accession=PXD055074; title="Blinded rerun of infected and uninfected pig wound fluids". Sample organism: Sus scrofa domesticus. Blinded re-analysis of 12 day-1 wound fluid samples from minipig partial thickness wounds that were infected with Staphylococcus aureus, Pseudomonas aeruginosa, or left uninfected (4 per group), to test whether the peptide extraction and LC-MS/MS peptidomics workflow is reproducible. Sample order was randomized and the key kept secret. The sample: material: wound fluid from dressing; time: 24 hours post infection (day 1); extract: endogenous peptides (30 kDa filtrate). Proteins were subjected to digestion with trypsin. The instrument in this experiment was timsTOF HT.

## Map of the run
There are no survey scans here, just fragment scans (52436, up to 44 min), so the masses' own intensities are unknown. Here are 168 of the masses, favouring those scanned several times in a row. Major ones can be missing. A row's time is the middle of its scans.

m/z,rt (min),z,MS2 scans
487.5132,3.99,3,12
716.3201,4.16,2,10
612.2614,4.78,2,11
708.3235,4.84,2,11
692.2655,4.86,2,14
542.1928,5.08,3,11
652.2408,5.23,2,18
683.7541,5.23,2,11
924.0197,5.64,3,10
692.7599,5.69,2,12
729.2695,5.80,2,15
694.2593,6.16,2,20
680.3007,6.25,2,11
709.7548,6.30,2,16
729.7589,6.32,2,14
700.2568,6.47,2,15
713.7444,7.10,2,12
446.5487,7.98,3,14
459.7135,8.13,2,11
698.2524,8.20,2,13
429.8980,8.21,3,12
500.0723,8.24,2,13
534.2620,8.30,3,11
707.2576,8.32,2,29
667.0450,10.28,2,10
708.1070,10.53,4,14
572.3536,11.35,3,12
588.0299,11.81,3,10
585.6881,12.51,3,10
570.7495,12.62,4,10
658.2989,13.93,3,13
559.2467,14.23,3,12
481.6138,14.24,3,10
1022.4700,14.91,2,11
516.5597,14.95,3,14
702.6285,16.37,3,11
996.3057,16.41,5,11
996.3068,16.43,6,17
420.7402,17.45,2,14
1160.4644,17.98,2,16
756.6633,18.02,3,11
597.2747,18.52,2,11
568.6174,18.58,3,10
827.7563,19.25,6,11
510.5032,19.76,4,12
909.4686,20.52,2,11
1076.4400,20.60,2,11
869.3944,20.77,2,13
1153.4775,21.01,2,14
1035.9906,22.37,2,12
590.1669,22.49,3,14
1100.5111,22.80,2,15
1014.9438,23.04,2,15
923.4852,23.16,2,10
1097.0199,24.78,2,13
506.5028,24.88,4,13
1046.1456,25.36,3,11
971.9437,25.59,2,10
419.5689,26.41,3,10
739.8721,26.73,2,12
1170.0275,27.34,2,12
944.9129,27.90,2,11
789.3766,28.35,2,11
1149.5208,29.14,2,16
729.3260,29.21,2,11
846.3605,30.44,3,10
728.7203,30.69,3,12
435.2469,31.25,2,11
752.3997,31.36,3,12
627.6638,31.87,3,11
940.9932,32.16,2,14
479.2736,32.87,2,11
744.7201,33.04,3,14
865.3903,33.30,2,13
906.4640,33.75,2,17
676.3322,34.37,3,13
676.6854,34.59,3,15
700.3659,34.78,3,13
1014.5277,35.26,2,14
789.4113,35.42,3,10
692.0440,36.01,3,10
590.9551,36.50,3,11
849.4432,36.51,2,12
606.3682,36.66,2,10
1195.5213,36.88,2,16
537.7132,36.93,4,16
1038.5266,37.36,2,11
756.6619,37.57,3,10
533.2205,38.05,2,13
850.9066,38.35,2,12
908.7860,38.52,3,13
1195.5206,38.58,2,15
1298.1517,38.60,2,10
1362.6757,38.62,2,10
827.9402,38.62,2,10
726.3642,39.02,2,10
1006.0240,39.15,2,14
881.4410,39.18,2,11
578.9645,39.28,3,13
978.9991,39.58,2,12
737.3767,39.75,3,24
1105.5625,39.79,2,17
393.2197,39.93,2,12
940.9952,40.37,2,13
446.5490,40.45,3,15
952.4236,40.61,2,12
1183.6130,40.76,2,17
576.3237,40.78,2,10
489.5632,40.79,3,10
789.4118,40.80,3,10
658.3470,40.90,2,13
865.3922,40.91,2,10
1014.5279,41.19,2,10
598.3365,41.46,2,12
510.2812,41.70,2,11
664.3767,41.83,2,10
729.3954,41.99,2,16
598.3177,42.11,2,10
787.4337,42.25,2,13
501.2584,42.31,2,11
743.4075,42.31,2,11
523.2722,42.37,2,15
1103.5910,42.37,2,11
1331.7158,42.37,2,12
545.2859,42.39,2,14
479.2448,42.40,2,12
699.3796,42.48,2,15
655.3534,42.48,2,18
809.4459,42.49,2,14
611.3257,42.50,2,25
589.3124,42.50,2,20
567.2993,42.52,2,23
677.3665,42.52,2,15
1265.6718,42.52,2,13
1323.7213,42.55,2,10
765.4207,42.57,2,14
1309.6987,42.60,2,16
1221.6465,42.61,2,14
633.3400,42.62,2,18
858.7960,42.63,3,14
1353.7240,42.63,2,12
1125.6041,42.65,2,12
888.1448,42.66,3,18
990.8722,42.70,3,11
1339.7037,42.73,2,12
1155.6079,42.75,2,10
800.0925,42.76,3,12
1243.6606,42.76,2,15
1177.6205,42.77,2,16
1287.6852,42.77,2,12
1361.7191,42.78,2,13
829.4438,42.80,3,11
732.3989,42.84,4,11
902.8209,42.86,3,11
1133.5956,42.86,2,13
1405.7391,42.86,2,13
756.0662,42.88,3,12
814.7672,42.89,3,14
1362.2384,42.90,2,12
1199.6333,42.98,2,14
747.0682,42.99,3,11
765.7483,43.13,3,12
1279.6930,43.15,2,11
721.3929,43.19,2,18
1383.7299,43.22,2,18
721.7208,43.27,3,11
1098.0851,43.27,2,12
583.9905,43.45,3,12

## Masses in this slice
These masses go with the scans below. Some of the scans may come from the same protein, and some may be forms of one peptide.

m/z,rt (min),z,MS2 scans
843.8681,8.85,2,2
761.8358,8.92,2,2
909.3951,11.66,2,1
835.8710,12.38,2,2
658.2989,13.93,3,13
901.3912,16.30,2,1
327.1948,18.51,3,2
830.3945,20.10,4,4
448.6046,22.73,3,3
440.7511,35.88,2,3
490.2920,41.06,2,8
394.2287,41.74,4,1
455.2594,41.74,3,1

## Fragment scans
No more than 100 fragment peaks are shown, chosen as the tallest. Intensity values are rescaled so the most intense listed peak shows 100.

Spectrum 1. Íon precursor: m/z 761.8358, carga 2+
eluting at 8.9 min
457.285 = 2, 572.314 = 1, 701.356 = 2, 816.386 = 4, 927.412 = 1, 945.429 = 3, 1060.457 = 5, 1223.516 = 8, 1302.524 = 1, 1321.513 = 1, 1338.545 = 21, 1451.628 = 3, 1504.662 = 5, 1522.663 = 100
Candidate sequences:
1. AIDYDEDEDGRPK, 0.99
Protein: Fibrinogen beta chain (FGB, P14477)
Assigned peaks: y_4 457.285; y_5 572.314; y_6 701.356; y_7 816.386; y_8-H2O 927.412; y_8 945.429; y_9 1060.457; y_10 1223.516; y_11-NH3 1321.513; y_11 1338.545; y_12 1451.628; prec 1522.663

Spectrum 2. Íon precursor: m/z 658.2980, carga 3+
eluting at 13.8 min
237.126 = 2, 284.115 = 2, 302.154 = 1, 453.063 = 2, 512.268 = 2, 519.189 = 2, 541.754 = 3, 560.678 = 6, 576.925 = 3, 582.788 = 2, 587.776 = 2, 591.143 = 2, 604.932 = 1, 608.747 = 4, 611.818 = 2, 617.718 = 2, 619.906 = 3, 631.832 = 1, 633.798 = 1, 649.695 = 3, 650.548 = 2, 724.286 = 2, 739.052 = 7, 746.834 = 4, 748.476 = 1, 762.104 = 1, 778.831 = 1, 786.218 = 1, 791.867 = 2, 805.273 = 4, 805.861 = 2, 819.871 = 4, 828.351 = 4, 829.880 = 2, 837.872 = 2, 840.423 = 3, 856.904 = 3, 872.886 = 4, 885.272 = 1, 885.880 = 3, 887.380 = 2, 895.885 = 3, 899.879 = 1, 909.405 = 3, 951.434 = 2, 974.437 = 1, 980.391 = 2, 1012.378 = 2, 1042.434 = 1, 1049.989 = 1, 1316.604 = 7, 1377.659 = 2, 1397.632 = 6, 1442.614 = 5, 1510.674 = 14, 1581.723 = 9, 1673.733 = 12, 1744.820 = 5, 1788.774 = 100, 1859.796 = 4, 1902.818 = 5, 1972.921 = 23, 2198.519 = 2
Candidate sequences:
1. AIDYDEDEDGRPKVHVD, 0.30
Protein: Fibrinogen beta chain (FGB, P14477), if the peptide is right
Assigned peaks: y_11 2+ 633.798; y_13-H2O 2+ 746.834; y_15-H2O 2+ 885.880; y_16 2+ 951.434; y_12-H2O 1377.659; y_13 1510.674; y_14 1673.733; y_15 1788.774

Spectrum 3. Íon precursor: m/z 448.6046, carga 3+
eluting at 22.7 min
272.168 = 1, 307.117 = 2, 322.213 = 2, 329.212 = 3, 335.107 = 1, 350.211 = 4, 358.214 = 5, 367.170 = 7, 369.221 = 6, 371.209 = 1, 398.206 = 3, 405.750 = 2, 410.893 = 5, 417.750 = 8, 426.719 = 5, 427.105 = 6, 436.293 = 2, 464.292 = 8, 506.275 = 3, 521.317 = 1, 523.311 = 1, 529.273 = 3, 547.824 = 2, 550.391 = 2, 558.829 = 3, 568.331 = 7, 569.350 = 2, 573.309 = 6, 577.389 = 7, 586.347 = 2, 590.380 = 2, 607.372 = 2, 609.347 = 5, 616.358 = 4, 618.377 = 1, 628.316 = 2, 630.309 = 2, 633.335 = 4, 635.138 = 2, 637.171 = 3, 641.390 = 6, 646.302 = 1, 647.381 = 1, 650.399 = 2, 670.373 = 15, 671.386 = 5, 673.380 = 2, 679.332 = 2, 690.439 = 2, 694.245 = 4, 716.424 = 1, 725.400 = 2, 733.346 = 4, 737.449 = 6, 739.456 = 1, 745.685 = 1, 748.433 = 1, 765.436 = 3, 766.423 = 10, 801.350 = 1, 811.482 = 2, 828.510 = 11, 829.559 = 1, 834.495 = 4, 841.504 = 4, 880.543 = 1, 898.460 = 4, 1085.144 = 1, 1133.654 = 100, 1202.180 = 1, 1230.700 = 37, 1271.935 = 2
Candidate sequences:
1. LPPRIPPGFPPR, 0.95
Protein: Antibacterial protein PR-39 (PR39, P80054)
Assigned peaks: y_2 272.168; b_6-NH3 2+ 329.212; y_3 369.221; b_8-H2O 2+ 405.750; b_4 464.292; y_10-NH3 2+ 558.829; y_5 573.309; b_5 577.389; y_6 670.373; b_8-NH3 811.482; b_8 828.510; y_10 1133.654; y_11 1230.700

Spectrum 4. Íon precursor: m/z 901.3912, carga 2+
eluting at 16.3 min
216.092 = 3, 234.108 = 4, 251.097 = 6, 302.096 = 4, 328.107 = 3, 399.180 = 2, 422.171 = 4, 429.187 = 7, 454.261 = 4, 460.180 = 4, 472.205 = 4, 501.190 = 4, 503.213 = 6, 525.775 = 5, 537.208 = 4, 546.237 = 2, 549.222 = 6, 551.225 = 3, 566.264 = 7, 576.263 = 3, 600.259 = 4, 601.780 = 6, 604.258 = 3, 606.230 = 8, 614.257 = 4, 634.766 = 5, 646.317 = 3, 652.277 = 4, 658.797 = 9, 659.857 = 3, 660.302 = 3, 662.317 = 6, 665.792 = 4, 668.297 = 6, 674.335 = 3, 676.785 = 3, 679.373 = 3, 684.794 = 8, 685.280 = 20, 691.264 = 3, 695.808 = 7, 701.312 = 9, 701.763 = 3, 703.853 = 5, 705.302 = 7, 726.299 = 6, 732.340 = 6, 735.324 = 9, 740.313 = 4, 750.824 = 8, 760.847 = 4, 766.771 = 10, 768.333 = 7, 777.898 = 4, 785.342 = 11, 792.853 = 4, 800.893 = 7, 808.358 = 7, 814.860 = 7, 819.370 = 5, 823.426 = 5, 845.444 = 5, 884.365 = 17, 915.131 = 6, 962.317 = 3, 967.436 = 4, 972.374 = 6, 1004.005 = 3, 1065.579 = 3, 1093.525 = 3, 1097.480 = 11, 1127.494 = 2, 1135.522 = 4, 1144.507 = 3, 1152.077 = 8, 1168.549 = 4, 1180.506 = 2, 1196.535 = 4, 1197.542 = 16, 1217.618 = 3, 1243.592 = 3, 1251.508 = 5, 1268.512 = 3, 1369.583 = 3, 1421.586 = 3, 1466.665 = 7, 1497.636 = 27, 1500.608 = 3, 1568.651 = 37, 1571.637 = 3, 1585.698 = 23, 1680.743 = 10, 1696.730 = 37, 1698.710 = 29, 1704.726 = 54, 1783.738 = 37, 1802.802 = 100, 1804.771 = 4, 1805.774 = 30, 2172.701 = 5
Candidate sequences:
1. MVGMGQKDSYVGDEAQS, 0.99
Protein: Actin, cytoplasmic 1 (ACTB, Q6QAQ1) (or a close relative)
Assigned peaks: y_2 234.108; y_5 549.222; a_6 576.263; b_6 604.258; y_6 606.230; b_13 2+ 684.794; y_7 705.302; b_7 732.340; b_14-H2O 2+ 740.313; b_10 1097.480; a_11 1168.549; y_11-H2O 1180.506; b_11 1196.535; b_14 1497.636; b_15 1568.651; y_15 1571.637; b_16 1696.730

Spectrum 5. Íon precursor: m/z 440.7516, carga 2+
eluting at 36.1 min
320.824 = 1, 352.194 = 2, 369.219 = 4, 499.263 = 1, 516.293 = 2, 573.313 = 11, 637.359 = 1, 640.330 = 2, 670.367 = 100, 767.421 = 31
Candidate sequences:
1. IPPGFPPR, 0.99
Protein: Antibacterial protein PR-39 (PR39, P80054)
Assigned peaks: y_3-NH3 352.194; y_4-NH3 499.263; y_4 516.293; y_5 573.313; y_6 670.367; y_7 767.421

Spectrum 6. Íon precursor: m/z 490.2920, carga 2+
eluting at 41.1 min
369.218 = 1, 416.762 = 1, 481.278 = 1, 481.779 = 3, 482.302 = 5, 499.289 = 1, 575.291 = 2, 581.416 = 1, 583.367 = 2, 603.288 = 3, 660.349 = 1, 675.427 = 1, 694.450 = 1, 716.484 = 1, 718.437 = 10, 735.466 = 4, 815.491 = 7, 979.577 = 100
Candidate sequences:
1. FPPRLPPR, 0.99
Protein: Antibacterial protein PR-39 (PR39, P80054)
Assigned peaks: y_3 369.218; y_7 2+ 416.762; prec-NH3 2+ 481.779; y_4 482.302; y_6-NH3 718.437; y_6 735.466; y_7-NH3 815.491; prec 979.577

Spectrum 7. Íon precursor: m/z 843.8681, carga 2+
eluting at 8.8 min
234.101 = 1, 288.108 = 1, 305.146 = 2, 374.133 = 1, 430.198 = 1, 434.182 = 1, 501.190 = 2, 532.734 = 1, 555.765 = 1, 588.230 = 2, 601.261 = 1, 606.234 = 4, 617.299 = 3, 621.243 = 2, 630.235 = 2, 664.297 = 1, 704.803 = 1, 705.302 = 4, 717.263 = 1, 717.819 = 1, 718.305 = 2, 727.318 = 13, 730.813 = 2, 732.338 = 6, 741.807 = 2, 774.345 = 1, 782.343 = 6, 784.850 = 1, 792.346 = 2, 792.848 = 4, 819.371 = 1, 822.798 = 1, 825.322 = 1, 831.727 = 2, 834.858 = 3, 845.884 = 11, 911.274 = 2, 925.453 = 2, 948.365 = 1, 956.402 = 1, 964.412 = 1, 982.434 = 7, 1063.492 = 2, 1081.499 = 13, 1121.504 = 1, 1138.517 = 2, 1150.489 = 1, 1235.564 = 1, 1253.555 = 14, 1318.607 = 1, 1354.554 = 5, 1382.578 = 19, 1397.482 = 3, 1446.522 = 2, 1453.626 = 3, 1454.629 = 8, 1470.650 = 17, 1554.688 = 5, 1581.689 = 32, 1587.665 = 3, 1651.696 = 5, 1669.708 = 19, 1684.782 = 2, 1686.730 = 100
Compared with scan 4, this peptide measures about 115.05 Da lighter. Shared peaks include that scan's y_6 and y_7. Shifted by that mass: scan 4's b_7 to 617.299 (b_6 here), b_10 to 982.434 (b_9 here), b_11 to 1081.499 (b_10 here), b_14 to 1382.578 (b_13 here), b_15 to 1453.626 (b_14 here).
Candidate sequences:
1. VGM[+15.9949]GQKDSYVGDEAQS, 0.99
Protein: Actin, cytoplasmic 1 (ACTB, Q6QAQ1) (or a close relative)
Assigned peaks: y_3 305.146; y_4 434.182; b_10-NH3 2+ 532.734; y_6-H2O 588.230; y_6 606.234; b_6 617.299; y_7 705.302; b_14-H2O 2+ 718.305; b_14 2+ 727.318; b_7 732.338; b_15-H2O 2+ 782.343; b_8 819.371; prec-H2O 2+ 834.858; b_9-H2O 964.412; b_9 982.434; b_10-H2O 1063.492; b_10 1081.499; b_11-NH3 1121.504; b_11 1138.517; b_12 1253.555; b_13 1382.578; b_14 1453.626; b_15 1581.689; y_15 1587.665; prec 1686.730

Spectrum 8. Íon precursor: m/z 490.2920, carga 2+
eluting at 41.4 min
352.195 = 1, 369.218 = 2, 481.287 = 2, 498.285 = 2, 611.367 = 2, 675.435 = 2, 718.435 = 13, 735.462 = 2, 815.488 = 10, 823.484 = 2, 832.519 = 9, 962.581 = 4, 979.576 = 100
Candidate sequences:
1. FPPRLPPR, 0.99
Protein: Antibacterial protein PR-39 (PR39, P80054)
Assigned peaks: y_3-NH3 352.195; y_3 369.218; prec-H2O 2+ 481.287; b_4 498.285; b_5 611.367; y_6-NH3 718.435; y_6 735.462; y_7-NH3 815.488; y_7 832.519

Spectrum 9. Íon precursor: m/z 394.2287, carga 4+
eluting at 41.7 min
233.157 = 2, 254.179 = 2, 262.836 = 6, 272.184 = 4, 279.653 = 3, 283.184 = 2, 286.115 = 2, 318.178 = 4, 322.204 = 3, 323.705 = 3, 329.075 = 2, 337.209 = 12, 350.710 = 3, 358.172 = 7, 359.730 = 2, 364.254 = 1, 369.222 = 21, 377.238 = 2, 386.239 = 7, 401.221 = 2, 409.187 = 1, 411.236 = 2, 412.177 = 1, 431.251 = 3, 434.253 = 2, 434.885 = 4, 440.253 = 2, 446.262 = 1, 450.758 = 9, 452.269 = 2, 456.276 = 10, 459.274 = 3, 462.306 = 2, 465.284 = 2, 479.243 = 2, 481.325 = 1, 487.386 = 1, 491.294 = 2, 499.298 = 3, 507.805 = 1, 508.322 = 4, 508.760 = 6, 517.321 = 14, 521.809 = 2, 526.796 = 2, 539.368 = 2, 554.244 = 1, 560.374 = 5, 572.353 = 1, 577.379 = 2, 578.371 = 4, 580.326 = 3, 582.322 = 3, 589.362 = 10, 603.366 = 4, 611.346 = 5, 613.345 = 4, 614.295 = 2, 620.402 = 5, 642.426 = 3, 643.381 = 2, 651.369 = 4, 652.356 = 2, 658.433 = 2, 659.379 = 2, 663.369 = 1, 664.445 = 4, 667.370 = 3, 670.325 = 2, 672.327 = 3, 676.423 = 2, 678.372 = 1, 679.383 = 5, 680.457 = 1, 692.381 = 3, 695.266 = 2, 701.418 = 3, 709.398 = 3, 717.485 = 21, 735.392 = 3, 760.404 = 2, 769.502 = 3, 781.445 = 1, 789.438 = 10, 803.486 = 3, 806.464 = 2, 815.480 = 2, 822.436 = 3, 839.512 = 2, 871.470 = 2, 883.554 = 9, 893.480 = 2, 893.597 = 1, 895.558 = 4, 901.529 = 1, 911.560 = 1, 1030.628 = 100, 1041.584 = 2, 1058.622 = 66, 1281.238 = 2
Candidate sequences: no confident match

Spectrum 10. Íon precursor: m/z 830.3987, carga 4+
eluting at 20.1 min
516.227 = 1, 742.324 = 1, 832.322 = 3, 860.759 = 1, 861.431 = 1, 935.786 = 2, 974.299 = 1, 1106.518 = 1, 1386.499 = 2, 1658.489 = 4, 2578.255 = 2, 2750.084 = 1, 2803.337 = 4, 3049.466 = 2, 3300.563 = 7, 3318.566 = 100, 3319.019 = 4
Candidate sequences:
1. [+42.0106]-TEKDPEPHLEEDDDELDGKLNYKPPPQK, 0.60
Protein: Rho GDP-dissociation inhibitor 2 (A0A8D1SBT4), if the peptide is right
Assigned peaks: b_4 516.227; b_6 742.324; y_19-H2O 2+ 1106.518; y_24 2803.337; prec 3318.566

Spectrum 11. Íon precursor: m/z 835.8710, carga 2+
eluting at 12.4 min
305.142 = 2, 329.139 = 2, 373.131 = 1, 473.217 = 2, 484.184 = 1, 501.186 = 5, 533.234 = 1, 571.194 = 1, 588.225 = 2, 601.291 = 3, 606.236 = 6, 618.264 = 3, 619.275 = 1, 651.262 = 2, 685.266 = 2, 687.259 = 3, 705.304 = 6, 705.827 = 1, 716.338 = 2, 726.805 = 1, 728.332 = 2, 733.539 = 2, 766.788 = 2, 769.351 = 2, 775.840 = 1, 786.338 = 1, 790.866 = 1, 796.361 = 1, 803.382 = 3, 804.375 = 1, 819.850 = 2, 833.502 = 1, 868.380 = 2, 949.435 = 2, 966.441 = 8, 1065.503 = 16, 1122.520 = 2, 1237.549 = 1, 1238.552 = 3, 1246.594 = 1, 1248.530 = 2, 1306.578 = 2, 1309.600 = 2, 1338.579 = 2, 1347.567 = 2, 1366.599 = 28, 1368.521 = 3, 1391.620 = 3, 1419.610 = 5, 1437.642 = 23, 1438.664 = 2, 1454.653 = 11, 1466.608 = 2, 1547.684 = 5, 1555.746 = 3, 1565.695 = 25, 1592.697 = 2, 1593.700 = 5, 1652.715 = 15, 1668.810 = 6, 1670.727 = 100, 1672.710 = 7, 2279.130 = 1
Against scan 7, this peptide measures about 15.99 Da lighter. The peaks in common include that scan's y_3, y_6 and y_7. Shifted by that mass: that scan's b_7 to 716.338, b_8 to 803.382, b_9 to 966.441, b_10 to 1065.503, b_11 to 1122.520.
Candidate sequences:
1. VGMGQKDSYVGDEAQS, 0.99
Protein: Actin, cytoplasmic 1 (ACTB, Q6QAQ1) (or a close relative)
Assigned peaks: y_3 305.142; b_5 473.217; y_6-H2O 588.225; y_6 606.236; b_12 2+ 619.275; y_7 705.304; b_7 716.338; y_15 2+ 786.338; b_8 803.382; y_8 868.380; b_9 966.441; b_10 1065.503; b_11 1122.520; b_12 1237.549; b_13 1366.599; b_14-H2O 1419.610; b_14 1437.642; b_15-H2O 1547.684; b_15 1565.695; prec 1670.727

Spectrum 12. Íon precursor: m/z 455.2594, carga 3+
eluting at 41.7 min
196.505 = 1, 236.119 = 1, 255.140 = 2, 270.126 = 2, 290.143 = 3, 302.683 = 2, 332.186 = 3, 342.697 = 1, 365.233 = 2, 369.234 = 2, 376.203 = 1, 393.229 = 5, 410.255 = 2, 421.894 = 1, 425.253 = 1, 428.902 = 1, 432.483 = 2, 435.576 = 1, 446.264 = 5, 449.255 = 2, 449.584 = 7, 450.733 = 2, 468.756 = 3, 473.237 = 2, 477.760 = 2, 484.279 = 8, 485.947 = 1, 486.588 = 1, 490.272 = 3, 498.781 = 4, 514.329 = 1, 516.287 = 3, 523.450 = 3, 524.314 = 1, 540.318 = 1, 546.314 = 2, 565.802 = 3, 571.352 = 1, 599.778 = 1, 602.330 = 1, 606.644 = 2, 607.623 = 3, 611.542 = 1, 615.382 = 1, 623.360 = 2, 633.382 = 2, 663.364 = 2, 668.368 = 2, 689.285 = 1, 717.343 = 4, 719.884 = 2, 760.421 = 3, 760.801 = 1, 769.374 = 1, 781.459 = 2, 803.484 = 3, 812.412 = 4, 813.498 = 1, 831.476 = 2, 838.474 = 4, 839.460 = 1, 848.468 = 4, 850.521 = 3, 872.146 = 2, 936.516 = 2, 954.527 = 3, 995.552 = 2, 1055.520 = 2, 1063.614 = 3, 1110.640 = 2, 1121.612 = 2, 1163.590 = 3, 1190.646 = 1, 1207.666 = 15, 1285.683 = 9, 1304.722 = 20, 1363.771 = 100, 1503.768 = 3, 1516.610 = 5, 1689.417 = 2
Candidate sequences:
1. RPRPPPFFPPR, 0.99
Protein: Antibacterial protein PR-39 (PR39, P80054)
Assigned peaks: y_2-NH3 255.140; b_5 2+ 302.683; y_5 2+ 332.186; b_6-NH3 2+ 342.697; b_3-NH3 393.229; b_3 410.255; prec-H2O 3+ 449.255; prec-NH3 3+ 449.584; y_8 2+ 477.760; y_4 516.287; y_5 663.364; y_6 760.421; b_7-NH3 831.476; b_7 848.468; y_8 954.527; b_8 995.552; y_9 1110.640; y_10-NH3 1190.646; y_10 1207.666; prec 1363.771

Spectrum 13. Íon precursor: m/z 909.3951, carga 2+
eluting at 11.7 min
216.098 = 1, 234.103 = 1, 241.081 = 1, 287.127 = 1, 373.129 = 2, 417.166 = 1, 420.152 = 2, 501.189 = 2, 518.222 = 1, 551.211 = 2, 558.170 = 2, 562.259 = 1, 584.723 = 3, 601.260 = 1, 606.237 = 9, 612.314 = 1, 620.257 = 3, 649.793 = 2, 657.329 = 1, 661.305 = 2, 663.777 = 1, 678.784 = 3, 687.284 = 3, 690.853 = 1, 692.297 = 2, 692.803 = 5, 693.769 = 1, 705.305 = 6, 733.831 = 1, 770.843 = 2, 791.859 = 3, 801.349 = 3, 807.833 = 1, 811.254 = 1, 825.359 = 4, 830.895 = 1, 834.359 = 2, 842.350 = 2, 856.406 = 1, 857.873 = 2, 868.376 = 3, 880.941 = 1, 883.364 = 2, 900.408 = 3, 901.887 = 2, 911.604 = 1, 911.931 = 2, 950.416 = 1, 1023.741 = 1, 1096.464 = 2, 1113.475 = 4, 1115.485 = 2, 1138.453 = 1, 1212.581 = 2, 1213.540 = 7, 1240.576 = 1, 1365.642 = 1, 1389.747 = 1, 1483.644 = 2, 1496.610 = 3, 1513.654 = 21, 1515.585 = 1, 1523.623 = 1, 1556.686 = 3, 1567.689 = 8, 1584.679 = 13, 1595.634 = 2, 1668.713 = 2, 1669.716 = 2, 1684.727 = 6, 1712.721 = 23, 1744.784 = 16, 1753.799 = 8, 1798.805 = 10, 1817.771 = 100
Relative to scan 4, the neutral mass is about 16.01 Da heavier. Recurring here: that scan's y_6 and y_7. Shifted by that mass, divided by the ion's charge: that scan's b_6 to 620.257, b_10 to 1113.475, b_13 2+ to 692.803, b_14 to 1513.654, b_15 to 1584.679.
Candidate sequences:
1. MVGM[+15.9949]GQKDSYVGDEAQS, 0.70
2. M[+15.9949]VGMGQKDSYVGDEAQS, 0.30
These differ only in where the modification sits.
Protein: Actin, cytoplasmic 1 (ACTB, Q6QAQ1) (or a close relative)
Assigned peaks for the first candidate: y_2-H2O 216.098; b_4-H2O 417.166; y_6 606.237; b_6 620.257; y_13 2+ 692.297; b_13 2+ 692.803; y_7 705.305; y_8 868.376; b_9 950.416; b_10-NH3 1096.464; b_10 1113.475; b_14-NH3 1496.610; b_14 1513.654; a_15 1556.686; b_15 1584.679; y_16-H2O 1668.713; y_16-NH3 1669.716; b_16 1712.721; prec 1817.771

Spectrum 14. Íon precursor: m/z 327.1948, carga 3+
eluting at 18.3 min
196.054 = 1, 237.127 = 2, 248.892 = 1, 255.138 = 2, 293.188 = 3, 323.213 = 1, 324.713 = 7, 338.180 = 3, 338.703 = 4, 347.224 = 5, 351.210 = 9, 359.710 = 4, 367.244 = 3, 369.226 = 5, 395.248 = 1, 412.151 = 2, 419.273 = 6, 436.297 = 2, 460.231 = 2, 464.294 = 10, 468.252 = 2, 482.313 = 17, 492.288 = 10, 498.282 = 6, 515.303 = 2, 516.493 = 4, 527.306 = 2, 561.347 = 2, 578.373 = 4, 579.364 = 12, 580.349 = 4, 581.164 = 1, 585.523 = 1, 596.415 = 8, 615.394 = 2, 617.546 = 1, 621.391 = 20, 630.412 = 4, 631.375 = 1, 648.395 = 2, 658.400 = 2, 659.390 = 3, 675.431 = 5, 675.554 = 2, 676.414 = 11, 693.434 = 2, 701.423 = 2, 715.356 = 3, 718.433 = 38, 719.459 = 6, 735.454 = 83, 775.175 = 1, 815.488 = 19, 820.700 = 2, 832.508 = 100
The same neutral mass as scan 6, at another charge, but 23 min earlier. Recurring here: scan 6's y_3, y_4 and y_6.
Candidate sequences:
1. FPPRLPPR, 0.75
Protein: Antibacterial protein PR-39 (PR39, P80054), if the peptide is right
Assigned peaks: internal PRL 367.244; y_3 369.226; y_4-H2O 464.294; y_4 482.313; b_4 498.282; internal PPRLP 561.347; y_5-NH3 621.391; internal PPRLPP 658.400; y_6-NH3 718.433; y_6 735.454; y_7-NH3 815.488; y_7 832.508

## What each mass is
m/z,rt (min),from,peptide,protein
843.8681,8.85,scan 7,VGM[+15.9949]GQKDSYVGDEAQS,ACTB (or a close relative)
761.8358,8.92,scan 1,AIDYDEDEDGRPK,FGB
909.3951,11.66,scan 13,MVGM[+15.9949]GQKDSYVGDEAQS (site uncertain),ACTB (or a close relative)
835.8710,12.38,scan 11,VGMGQKDSYVGDEAQS,ACTB (or a close relative)
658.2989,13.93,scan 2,AIDYDEDEDGRPKVHVD (only a guess),"FGB, if the peptide is right"
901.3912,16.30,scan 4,MVGMGQKDSYVGDEAQS,ACTB (or a close relative)
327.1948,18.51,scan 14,FPPRLPPR (uncertain),"PR39, if the peptide is right"
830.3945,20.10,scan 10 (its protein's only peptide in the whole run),[+42.0106]-TEKDPEPHLEEDDDELDGKLNYKPPPQK (uncertain),"Rho GDP-dissociation inhibitor 2 (A0A8D1SBT4), if the peptide is right (rests on one peptide)"
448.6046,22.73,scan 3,LPPRIPPGFPPR,PR39
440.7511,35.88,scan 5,IPPGFPPR,PR39
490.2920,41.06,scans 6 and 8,FPPRLPPR,PR39
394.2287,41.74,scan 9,unlabelled,-
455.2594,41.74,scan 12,RPRPPPFFPPR,PR39

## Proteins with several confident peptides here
- Scans 3, 5, 6, 8 and 12: 4 peptides of Antibacterial protein PR-39 (PR39, P80054). These scans cover residues 141-163 of its 172 residues. Scan 14 may belong here too.
- Scans 4, 7, 11 and 13: 2 peptides of Actin, cytoplasmic 1 (ACTB, Q6QAQ1). These scans cover residues 44-60 of its 375 residues. Each could also come from a close relative.